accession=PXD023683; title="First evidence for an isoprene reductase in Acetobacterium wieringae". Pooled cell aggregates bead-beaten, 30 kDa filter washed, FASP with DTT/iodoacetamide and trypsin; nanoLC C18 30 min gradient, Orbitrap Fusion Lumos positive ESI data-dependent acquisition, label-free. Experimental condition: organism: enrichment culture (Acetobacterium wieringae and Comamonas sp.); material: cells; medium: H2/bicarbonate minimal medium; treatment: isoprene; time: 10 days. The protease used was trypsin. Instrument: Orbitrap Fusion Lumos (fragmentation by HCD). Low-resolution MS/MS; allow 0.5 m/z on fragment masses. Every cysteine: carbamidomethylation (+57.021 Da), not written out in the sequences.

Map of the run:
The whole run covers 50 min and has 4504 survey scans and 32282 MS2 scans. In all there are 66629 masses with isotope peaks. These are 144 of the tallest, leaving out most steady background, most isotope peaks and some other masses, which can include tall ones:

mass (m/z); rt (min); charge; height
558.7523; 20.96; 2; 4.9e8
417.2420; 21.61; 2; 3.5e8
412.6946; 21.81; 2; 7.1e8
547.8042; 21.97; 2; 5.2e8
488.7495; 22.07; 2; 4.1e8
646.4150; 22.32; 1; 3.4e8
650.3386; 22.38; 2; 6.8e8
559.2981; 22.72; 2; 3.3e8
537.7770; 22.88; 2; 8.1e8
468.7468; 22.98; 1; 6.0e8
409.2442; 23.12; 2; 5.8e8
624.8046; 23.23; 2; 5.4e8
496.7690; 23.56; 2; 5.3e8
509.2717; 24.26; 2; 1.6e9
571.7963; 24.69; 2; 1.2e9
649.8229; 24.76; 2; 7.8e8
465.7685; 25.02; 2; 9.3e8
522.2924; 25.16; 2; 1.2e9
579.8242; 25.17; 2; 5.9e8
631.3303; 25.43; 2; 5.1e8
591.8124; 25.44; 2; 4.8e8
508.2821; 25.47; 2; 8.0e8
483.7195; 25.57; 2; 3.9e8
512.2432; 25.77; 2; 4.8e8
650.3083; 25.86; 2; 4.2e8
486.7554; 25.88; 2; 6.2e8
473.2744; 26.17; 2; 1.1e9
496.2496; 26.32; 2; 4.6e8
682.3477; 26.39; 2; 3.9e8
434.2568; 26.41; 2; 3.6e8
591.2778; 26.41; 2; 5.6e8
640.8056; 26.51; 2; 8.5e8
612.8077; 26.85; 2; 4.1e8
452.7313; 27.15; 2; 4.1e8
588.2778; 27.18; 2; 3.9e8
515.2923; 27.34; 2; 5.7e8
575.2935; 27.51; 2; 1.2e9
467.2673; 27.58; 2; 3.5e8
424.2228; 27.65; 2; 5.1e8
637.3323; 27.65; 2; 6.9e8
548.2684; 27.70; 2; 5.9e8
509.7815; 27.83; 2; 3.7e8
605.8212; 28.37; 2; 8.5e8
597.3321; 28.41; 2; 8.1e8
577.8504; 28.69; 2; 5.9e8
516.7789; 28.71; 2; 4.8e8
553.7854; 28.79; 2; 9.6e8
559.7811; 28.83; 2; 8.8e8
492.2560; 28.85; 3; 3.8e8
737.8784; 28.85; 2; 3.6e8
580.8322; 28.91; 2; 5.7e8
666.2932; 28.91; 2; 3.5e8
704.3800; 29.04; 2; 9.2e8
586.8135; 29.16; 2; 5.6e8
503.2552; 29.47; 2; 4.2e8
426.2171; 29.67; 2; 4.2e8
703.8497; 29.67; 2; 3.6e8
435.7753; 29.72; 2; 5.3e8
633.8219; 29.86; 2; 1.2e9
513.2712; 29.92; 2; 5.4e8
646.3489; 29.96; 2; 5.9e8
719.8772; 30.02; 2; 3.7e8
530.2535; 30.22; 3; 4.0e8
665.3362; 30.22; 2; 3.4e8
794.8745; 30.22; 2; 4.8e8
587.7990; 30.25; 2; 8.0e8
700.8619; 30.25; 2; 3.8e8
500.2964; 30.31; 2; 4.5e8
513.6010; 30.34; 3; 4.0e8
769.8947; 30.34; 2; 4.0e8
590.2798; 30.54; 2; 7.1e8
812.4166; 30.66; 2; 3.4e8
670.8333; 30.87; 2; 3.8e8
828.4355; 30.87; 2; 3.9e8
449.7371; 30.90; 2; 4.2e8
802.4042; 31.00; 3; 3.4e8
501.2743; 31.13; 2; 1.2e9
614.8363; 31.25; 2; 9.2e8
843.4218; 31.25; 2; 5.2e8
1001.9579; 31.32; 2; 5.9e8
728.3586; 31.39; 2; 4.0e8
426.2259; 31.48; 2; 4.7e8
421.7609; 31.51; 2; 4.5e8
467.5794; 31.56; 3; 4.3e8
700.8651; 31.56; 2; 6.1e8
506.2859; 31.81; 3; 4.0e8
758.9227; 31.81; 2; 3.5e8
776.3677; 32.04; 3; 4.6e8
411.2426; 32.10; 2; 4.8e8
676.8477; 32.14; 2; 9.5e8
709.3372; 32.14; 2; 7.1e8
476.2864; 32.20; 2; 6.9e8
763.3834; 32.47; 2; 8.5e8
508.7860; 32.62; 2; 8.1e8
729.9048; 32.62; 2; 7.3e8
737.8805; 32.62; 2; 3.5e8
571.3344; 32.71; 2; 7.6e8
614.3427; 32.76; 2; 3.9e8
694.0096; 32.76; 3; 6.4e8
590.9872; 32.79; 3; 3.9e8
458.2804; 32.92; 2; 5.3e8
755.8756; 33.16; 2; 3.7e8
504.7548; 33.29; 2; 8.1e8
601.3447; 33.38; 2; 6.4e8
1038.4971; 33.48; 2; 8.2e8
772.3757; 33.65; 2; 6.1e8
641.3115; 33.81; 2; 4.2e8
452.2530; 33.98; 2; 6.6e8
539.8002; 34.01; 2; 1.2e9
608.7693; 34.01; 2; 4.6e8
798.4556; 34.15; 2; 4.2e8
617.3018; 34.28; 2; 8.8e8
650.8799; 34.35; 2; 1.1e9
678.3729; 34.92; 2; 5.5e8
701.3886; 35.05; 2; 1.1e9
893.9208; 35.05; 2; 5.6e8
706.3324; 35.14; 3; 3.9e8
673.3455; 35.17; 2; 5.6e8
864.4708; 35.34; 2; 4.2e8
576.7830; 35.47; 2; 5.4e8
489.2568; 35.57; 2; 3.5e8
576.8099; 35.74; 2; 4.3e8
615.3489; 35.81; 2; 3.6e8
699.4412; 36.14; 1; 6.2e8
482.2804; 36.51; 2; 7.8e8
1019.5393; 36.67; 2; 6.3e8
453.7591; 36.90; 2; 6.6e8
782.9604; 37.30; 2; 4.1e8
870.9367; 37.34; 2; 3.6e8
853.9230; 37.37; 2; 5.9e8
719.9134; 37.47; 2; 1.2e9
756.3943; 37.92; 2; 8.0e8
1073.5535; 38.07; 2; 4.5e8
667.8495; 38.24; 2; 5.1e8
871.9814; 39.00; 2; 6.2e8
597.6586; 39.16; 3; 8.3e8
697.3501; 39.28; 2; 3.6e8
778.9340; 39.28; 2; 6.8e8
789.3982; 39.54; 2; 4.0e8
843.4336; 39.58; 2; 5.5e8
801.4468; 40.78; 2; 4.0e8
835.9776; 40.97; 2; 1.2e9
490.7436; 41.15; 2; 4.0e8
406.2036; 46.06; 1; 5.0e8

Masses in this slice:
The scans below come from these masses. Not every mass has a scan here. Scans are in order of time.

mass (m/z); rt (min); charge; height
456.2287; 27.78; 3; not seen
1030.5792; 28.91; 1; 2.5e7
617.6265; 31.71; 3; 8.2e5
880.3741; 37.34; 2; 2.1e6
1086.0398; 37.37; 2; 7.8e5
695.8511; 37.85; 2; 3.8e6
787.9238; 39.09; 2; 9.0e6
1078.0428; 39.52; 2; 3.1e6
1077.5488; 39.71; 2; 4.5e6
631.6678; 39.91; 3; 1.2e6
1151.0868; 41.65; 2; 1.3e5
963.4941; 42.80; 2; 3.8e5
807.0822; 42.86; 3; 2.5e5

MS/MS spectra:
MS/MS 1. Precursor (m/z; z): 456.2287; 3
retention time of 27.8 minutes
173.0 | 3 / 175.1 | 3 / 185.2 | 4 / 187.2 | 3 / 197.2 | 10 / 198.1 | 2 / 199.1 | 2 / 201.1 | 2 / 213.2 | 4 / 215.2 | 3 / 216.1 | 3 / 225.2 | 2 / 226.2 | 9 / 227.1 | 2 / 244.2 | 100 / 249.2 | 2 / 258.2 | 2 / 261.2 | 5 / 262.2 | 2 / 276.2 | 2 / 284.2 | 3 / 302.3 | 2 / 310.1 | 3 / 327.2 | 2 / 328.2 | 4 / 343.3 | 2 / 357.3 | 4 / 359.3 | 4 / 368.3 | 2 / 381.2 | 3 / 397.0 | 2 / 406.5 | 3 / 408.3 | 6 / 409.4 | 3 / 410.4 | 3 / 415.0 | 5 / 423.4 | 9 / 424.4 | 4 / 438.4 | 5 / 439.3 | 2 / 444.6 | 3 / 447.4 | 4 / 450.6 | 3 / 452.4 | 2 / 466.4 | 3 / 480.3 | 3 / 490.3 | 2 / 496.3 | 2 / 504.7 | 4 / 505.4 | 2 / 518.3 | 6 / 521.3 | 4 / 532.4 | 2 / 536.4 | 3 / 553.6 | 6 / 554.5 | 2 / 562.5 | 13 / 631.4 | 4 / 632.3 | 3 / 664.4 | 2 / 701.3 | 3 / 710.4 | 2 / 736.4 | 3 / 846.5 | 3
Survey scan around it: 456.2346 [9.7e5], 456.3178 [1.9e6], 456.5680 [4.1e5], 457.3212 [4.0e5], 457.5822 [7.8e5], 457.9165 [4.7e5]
Ranking:
  DQHHLSQIFNK - 0.90
Fragment ions:
- b2, 244.2
- y9^2, 562.5
- b2-H2O, 226.2
- b7^2, 423.4
- y3, 408.3
- b4, 518.3
- b5, 631.4
- y4, 521.3
- b7, 846.5
- y6, 736.4
- b3, 381.2

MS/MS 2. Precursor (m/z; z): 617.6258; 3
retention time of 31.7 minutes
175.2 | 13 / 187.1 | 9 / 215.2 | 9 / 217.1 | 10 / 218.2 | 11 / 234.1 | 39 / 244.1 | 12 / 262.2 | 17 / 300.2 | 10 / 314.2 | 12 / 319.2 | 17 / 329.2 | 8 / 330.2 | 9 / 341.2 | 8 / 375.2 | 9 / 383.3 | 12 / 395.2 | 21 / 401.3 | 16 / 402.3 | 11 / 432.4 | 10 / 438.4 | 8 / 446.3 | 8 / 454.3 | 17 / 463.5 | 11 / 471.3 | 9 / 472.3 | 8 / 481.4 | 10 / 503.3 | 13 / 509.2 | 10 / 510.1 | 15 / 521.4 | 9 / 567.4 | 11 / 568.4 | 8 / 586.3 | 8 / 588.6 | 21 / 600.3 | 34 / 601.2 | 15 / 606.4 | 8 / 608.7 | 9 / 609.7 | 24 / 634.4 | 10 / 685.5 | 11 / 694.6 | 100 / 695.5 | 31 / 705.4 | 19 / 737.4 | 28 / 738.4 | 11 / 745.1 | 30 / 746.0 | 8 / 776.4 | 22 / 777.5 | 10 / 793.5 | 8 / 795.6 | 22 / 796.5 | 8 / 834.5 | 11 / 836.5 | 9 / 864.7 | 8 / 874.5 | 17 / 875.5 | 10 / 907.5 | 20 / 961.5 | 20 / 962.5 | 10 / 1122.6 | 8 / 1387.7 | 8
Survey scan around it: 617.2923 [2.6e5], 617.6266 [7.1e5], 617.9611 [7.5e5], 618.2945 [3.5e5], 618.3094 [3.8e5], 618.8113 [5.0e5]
Ranking:
  NFTTPDTLSHGLGN[Deamidated]GYR - 0.98
Fragment ions:
- y13^2, 694.6
- a2, 234.1
- y14^2, 745.1
- y7, 737.4
- y15^2, 795.6
- y3, 395.2
- y11^2, 588.6
- y9, 961.5
- y8, 874.5
- b2, 262.2
- y1, 175.2
- b2-H2O, 244.1
- y13^3, 463.5
- y13-H2O^2, 685.5
- y5, 567.4
- y7 13C, 738.4
- y9^2, 481.4
- y9 13C, 962.5
- y8 13C, 875.5
- y13, 1387.7
- b11^2, 586.3

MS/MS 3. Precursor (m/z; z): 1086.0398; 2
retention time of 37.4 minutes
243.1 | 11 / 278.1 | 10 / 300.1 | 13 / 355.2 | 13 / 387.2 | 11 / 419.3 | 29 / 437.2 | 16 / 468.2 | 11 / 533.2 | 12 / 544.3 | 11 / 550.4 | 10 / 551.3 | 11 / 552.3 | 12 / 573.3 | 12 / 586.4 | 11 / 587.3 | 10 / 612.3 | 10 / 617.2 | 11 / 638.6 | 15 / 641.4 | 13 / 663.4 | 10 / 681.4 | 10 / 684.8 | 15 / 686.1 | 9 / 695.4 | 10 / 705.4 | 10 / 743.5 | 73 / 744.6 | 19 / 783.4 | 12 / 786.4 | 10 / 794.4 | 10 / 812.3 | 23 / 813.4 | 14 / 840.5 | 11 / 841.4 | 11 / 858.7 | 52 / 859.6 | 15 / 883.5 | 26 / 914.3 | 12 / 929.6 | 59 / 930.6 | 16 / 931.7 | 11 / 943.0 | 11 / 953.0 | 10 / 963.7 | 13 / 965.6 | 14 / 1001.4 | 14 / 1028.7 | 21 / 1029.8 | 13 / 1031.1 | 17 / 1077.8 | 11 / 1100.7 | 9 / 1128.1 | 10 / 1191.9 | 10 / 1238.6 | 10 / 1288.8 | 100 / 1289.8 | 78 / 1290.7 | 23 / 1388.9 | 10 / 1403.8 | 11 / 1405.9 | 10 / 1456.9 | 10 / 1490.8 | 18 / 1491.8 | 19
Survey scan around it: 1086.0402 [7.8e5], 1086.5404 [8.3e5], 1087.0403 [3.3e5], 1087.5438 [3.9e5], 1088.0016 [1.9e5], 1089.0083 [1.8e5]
Ranking:
  LEGFSM[Oxidation]SDPYVAN[Deamidated]GIVIVSR - 0.98
Fragment ions:
- y12, 1288.8
- y12 13C, 1289.8
- y7, 743.5
- y9, 929.6
- y8, 858.7
- a4, 419.3
- b8, 883.5
- y10, 1028.7
- y14 13C, 1491.8
- y7 13C, 744.6
- y14, 1490.8
- y9 13C, 930.6
- y8 13C, 859.6
- y10 13C, 1029.8
- b3, 300.1
- y5, 573.3
- y13, 1403.8
- b2, 243.1
- y8-H2O, 840.5
- b6, 681.4
- b6-H2O, 663.4

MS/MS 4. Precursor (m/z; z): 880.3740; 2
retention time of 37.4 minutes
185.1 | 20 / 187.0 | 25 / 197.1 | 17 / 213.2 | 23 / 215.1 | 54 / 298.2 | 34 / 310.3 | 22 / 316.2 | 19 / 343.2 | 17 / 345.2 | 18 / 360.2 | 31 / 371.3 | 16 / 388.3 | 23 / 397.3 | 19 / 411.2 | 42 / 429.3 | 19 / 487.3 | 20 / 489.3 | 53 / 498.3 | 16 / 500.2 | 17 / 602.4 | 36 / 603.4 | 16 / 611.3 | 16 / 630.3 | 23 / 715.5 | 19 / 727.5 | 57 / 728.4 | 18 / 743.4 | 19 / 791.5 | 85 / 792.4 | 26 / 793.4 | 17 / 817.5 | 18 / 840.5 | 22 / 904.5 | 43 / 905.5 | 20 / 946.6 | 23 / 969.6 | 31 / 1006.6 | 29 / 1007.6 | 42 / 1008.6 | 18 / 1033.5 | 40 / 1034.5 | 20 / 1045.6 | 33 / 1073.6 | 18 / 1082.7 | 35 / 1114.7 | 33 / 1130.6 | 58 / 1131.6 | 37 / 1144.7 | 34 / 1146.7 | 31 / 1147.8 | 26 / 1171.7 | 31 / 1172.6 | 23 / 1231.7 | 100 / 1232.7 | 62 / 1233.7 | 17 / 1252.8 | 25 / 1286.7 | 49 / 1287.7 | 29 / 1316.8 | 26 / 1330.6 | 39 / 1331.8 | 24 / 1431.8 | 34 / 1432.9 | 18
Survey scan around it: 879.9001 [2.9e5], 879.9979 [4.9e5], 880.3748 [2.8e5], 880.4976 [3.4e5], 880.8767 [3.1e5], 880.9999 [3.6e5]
Ranking: no peptide assigned

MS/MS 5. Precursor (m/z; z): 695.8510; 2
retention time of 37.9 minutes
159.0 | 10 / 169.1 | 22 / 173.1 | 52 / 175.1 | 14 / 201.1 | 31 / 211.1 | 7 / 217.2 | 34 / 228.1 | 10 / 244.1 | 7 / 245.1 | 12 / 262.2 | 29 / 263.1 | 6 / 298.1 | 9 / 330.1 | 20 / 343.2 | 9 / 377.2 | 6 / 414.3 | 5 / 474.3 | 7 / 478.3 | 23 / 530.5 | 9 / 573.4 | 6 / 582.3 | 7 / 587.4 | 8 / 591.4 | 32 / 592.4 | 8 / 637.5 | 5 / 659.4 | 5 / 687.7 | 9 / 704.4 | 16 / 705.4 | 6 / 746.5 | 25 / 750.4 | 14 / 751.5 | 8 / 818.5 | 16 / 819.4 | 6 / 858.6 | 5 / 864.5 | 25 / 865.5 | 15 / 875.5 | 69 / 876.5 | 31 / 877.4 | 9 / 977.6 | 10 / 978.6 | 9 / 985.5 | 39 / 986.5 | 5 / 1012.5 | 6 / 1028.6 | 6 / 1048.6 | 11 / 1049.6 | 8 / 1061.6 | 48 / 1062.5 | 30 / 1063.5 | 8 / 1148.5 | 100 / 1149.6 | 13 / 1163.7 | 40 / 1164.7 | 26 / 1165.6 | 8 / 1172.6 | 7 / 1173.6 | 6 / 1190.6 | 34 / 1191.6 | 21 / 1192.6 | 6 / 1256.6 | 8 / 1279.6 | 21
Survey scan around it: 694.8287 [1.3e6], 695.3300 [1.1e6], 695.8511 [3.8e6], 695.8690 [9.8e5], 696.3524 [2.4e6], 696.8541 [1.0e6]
Ranking:
  SIEWGNLLTDSR - 0.99
Fragment ions:
- y8, 875.5
- a2, 173.1
- y9, 1061.6
- y10, 1190.6
- y5, 591.4
- b2, 201.1
- y8 13C, 876.5
- y9 13C, 1062.5
- y2, 262.2
- y4, 478.3
- y10 13C, 1191.6
- b3, 330.1
- y7, 818.5
- y6, 704.4
- y1, 175.1
- y2-NH3, 245.1
- immonium W, 159.0
- y5 13C, 592.4
- y2-H2O, 244.1
- y10-H2O, 1172.6
- y3, 377.2
- y7 13C, 819.4
- y6 13C, 705.4
- y8-NH3, 858.6
- a6, 659.4

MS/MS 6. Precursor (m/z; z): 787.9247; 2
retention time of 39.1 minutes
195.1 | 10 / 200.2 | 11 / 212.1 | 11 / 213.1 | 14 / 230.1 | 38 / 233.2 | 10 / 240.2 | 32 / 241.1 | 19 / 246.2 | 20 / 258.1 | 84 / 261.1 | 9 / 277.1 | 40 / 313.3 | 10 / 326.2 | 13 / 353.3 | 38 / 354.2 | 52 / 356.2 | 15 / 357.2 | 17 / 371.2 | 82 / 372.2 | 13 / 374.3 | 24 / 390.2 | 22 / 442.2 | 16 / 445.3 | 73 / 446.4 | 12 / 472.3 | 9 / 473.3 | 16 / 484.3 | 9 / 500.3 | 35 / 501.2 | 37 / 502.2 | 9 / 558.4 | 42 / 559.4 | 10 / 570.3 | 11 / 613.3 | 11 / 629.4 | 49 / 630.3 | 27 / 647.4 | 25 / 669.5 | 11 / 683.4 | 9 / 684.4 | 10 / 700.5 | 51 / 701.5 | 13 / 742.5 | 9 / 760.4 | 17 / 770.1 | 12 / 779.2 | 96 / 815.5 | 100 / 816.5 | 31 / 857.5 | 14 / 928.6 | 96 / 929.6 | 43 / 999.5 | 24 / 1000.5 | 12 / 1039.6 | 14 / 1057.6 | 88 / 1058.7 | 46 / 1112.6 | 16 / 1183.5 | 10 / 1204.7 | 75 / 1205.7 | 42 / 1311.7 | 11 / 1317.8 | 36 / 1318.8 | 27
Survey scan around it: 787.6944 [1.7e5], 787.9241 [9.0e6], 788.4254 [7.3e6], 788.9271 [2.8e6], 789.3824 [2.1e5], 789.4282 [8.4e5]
Ranking:
  QELFEIDAAIAQVK - 0.99
Fragment ions:
- y8, 815.5
- p-H2O^2, 779.2
- y9, 928.6
- y10, 1057.6
- b2, 258.1
- b3, 371.2
- y11, 1204.7
- y4, 445.3
- b3-NH3, 354.2
- y7, 700.5
- y6, 629.4
- y10 13C, 1058.7
- y9 13C, 929.6
- y11 13C, 1205.7
- y5, 558.4
- b3-H2O, 353.3
- a2, 230.1
- b4-NH3, 501.2
- y12, 1317.8
- b4-H2O, 500.3
- b2-H2O, 240.2
- y8 13C, 816.5
- y12 13C, 1318.8
- b5, 647.4
- y3, 374.3
- b9-H2O, 999.5
- y2, 246.2
- b6, 760.4
- y3-NH3, 357.2
- b10-H2O, 1112.6
- y3-H2O, 356.2
- b7-H2O, 857.5
- y10-H2O, 1039.6
- b3 13C, 372.2
- y7 13C, 701.5
- y4 13C, 446.4
- b12-H2O, 1311.7
- y5 13C, 559.4
- b4-NH3 13C, 502.2
- b6-H2O, 742.5

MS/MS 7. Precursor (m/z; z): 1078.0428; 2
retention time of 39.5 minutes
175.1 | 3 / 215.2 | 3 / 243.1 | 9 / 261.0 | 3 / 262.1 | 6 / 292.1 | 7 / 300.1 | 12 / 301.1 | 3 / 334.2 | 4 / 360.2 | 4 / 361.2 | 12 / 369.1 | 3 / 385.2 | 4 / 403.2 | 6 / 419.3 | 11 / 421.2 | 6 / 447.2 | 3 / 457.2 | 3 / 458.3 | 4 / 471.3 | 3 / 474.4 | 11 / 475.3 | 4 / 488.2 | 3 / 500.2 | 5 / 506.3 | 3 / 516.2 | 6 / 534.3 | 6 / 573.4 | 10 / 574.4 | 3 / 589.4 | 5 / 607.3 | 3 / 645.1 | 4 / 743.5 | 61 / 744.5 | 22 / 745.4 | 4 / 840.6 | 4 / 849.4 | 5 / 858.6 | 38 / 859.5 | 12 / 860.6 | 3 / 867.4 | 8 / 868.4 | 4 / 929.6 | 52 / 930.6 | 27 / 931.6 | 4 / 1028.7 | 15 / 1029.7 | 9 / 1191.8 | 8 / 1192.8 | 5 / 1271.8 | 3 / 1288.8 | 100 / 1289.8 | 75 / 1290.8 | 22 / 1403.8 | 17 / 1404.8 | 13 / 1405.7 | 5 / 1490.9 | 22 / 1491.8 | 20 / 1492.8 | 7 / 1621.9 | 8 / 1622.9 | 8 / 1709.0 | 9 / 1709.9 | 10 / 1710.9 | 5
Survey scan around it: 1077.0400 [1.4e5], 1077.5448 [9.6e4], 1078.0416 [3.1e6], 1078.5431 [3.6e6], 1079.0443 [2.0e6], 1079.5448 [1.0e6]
Compared with scan 3, this peptide measures about 15.99 Da lighter. Recurring here: scan 3's y5, y7, y8, y9, y10, y12, y13 and y14. Moved by the same mass: that scan's b8 to 867.4.
Ranking:
  LEGFSMSDPYVAN[Deamidated]GIVIVSR - 0.95
Fragment ions:
- y12, 1288.8
- y12 13C, 1289.8
- y7, 743.5
- y9, 929.6
- y8, 858.6
- y9 13C, 930.6
- y7 13C, 744.5
- y14, 1490.9
- y14 13C, 1491.8
- y13, 1403.8
- y10, 1028.7
- y13 13C, 1404.8
- y8 13C, 859.5
- y3, 361.2
- b3, 300.1
- a4, 419.3
- y4, 474.4
- y16 13C, 1709.9
- y5, 573.4
- b2, 243.1
- y16, 1709.0
- y10 13C, 1029.7
- y15, 1621.9
- y15 13C, 1622.9
- b8, 867.4
- y11, 1191.8
- b5, 534.3
- y2, 262.1
- b5-H2O, 516.2
- y11 13C, 1192.8
- b8-H2O, 849.4
- y12^2, 645.1
- y4 13C, 475.3
- y8-H2O, 840.6
- b8 13C, 868.4
- a5, 506.3
- y1, 175.1
- y5 13C, 574.4
- y12-NH3, 1271.8
- a2, 215.2
- b4, 447.2
- y4-NH3, 457.2

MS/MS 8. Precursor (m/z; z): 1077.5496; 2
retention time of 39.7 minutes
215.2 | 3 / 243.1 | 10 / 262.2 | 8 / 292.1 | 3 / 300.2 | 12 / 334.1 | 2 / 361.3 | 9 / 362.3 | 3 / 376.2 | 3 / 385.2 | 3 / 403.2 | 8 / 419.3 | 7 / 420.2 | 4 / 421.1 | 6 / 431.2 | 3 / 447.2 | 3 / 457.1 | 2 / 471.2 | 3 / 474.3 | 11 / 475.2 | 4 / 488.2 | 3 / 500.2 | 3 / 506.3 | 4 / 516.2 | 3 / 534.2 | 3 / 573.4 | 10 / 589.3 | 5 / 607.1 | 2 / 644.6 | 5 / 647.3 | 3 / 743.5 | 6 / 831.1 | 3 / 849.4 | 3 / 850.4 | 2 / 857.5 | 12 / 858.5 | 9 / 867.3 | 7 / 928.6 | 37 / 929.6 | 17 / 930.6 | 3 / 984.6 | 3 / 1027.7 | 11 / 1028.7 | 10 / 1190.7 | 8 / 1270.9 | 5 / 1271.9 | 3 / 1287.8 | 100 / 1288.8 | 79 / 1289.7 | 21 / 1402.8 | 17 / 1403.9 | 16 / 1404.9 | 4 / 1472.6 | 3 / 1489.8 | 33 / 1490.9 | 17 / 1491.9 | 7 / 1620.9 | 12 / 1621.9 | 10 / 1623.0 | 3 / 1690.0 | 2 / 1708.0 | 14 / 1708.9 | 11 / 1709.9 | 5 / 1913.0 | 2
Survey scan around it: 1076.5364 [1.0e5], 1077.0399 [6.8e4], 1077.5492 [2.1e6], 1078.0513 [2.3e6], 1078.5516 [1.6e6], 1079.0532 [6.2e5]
Compared with scan 7, the neutral mass is about 0.99 Da lighter. Recurring here: that scan's b5, b8, y2, y3, y4, y5, y7 and y12^2.
Ranking:
  LEGFSMSDPYVANGIVIVSR - 0.99
Fragment ions:
- y12, 1287.8
- y12 13C, 1288.8
- y9, 928.6
- y14, 1489.8
- y13, 1402.8
- y9 13C, 929.6
- y14 13C, 1490.9
- y13 13C, 1403.9
- y16, 1708.0
- y8, 857.5
- b3, 300.2
- y15, 1620.9
- y10, 1027.7
- y16 13C, 1708.9
- y4, 474.3
- y15 13C, 1621.9
- y5, 573.4
- b2, 243.1
- y3, 361.3
- y2, 262.2
- y11, 1190.7
- a4, 419.3
- b8, 867.3
- y7, 743.5
- y12^2, 644.6
- y12-NH3, 1270.9
- a5, 506.3
- y4 13C, 475.2
- b8-H2O, 849.4
- b5, 534.2
- y3 13C, 362.3
- b4, 447.2
- y12-NH3 13C, 1271.9
- b5-H2O, 516.2
- b6-H2O, 647.3
- a2, 215.2
- y16-H2O, 1690.0
- b8-H2O 13C, 850.4

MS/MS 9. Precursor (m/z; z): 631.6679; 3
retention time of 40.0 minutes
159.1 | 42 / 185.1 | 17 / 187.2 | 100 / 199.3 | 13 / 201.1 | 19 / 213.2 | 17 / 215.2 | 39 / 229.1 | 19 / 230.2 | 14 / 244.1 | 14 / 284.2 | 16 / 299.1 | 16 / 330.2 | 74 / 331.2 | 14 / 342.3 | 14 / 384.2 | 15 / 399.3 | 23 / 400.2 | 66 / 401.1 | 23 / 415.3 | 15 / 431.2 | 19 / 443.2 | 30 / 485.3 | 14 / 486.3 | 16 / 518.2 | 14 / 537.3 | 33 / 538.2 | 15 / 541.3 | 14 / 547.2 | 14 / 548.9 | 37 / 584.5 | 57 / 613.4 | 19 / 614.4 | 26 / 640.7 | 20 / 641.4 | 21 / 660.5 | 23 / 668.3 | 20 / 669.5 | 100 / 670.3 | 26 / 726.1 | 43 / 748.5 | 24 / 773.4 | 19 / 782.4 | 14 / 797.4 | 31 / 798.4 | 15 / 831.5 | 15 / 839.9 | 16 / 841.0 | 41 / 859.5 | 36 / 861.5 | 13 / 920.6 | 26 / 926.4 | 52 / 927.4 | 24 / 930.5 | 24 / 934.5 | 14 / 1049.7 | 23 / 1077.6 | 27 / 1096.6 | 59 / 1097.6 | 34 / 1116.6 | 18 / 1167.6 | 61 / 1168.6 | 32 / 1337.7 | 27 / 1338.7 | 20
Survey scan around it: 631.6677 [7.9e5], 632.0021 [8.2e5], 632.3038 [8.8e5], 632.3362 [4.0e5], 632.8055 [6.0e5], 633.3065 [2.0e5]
Ranking:
  TLDLIGLAGLEEMHPQR - 0.99
Fragment ions:
- a2, 187.2
- y12^2, 669.5
- b3, 330.2
- y3, 400.2
- y10, 1167.6
- y9 or b11, 1096.6
- y10^2, 584.5
- y7, 926.4
- y13^2, 726.1
- b2, 215.2
- y9^2 or b11^2, 548.9
- y4, 537.3
- y10 13C, 1168.6
- y6, 797.4
- b4, 443.2
- y12, 1337.7
- y7 13C, 927.4
- b8^2 or y6^2, 399.3
- y12-H2O^2, 660.5
- y3 13C, 401.1
- y5, 668.3
- y11^2, 640.7
- y14-H2O^2, 773.4
- b6 or b12^2, 613.4
- y15^2, 839.9
- y6 13C, 798.4
- y4 13C, 538.2
- y14^2, 782.4

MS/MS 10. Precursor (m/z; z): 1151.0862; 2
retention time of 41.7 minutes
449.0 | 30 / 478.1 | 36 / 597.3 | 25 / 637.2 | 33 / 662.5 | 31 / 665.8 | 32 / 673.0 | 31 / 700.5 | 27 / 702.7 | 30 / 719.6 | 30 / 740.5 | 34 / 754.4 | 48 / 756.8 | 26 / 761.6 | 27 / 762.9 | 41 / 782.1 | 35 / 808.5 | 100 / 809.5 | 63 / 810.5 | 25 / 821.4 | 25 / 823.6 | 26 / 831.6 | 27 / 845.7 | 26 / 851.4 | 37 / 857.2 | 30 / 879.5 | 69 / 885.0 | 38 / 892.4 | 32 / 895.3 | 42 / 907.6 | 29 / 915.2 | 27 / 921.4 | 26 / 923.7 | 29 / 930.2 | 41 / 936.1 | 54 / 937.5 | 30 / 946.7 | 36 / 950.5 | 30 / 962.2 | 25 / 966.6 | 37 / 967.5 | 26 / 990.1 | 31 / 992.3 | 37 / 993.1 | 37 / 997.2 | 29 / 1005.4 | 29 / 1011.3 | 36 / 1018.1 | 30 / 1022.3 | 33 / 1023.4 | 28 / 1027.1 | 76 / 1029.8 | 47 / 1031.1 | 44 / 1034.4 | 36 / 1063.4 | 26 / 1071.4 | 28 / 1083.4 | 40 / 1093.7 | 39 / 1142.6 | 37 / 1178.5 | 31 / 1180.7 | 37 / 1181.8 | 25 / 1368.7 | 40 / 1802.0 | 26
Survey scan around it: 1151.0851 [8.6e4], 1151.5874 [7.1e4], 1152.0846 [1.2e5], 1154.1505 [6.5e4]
Ranking:
  VDDTPYGGGAGMVMAAPPIVAALK - 0.90
Fragment ions:
- y8, 808.5
- y9, 879.5
- y8 13C, 809.5
- y20^2, 936.1
- y14, 1368.7
- y12, 1180.7
- y10, 950.5
- b10-H2O, 915.2
- y12 13C, 1181.8
- y6-NH3, 597.3
- a11, 962.2

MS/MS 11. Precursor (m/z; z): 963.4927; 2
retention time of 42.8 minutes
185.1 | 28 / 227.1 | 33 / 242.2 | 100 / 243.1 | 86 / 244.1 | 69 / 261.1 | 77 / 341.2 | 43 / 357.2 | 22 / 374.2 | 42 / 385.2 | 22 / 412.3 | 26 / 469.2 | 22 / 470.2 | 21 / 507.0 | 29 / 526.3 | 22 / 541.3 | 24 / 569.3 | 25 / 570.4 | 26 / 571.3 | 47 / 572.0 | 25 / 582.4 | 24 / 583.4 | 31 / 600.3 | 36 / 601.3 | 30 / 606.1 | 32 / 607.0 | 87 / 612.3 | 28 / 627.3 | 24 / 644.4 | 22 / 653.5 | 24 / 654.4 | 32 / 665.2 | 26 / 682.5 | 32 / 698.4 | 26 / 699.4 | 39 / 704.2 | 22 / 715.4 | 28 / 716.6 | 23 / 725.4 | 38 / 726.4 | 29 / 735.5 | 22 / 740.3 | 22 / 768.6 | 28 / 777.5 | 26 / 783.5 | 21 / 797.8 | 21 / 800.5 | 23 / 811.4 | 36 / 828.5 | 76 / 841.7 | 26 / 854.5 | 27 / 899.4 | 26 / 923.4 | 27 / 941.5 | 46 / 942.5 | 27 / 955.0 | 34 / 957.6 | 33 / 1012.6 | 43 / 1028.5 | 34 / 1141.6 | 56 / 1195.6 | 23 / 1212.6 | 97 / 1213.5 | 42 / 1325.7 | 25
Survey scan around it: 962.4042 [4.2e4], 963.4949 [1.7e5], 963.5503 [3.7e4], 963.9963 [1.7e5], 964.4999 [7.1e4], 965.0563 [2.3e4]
Ranking:
  IANGEDVELAEAIQVLQN - 0.99
Fragment ions:
- b12, 1212.6
- y2, 261.1
- b8, 828.5
- b11, 1141.6
- b9, 941.5
- b10, 1012.6
- b12 13C, 1213.5
- y3, 374.2
- b7, 699.4
- b8-NH3, 811.4
- b6, 600.3
- b7-NH3, 682.5
- y5-H2O or b6-NH3, 583.4
- b2, 185.1
- y7-NH3, 768.6
- b9 13C, 942.5
- b9-H2O, 923.4
- b13, 1325.7
- b6-H2O, 582.4
- a8, 800.5
- b12-NH3, 1195.6
- y3-NH3, 357.2

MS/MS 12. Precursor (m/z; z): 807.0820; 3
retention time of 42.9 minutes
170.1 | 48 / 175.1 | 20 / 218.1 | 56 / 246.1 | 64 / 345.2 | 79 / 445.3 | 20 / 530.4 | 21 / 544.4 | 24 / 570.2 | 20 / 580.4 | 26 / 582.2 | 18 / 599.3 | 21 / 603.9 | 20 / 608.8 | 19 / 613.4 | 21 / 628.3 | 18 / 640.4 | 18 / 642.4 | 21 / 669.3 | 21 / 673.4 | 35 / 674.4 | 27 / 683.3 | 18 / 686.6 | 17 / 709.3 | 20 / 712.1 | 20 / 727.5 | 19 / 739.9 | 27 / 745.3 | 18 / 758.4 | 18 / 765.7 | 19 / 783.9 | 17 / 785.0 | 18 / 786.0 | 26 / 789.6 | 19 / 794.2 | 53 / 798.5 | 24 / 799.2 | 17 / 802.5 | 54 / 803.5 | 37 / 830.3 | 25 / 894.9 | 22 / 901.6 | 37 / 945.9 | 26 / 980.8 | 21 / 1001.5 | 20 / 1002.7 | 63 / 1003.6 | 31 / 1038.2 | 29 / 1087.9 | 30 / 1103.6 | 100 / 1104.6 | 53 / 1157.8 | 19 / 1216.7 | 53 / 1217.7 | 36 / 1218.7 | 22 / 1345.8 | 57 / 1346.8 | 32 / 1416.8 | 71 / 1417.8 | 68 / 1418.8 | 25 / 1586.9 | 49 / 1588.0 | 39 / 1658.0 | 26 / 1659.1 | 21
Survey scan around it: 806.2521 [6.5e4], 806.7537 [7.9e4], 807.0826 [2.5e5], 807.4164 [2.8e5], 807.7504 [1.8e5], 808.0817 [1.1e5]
Ranking:
  NMVNATMAGLAELTTVEEVAAKR - 0.99
Fragment ions:
- y10, 1103.6
- b3, 345.2
- y13, 1416.8
- y13 13C, 1417.8
- b2, 246.1
- y9, 1002.7
- y12, 1345.8
- a2, 218.1
- y7, 802.5
- y15^2, 794.2
- y10 13C, 1104.6
- y11, 1216.7
- y15, 1586.9
- y15 13C, 1588.0
- y8, 901.6
- y11 13C, 1217.7
- y6, 673.4
- y12 13C, 1346.8
- y21^2, 1087.9
- y20^2, 1038.2
- y16, 1658.0
- y18^2, 945.9
- y5, 544.4
- y17^2, 894.9
- y16 13C, 1659.1
- b5, 530.4
- b6-H2O, 613.4
- b14^2 or y13^2, 709.3
- y1, 175.1
- y4, 445.3
- y14^2, 765.7
- y11^2, 608.8
- b7-NH3, 745.3
- y15-H2O^2, 785.0

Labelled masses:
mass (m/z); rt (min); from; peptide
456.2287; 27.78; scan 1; DQHHLSQIFNK
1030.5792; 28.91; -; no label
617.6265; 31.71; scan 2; NFTTPDTLSHGLGN[Deamidated]GYR
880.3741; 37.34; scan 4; no label
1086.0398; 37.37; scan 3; LEGFSM[Oxidation]SDPYVAN[Deamidated]GIVIVSR
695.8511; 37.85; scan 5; SIEWGNLLTDSR
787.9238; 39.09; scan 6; QELFEIDAAIAQVK
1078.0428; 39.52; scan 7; LEGFSMSDPYVAN[Deamidated]GIVIVSR
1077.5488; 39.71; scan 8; LEGFSMSDPYVANGIVIVSR
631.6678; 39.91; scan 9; TLDLIGLAGLEEMHPQR
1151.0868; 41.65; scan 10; VDDTPYGGGAGMVMAAPPIVAALK
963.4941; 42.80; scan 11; IANGEDVELAEAIQVLQN
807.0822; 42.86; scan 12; NMVNATMAGLAELTTVEEVAAKR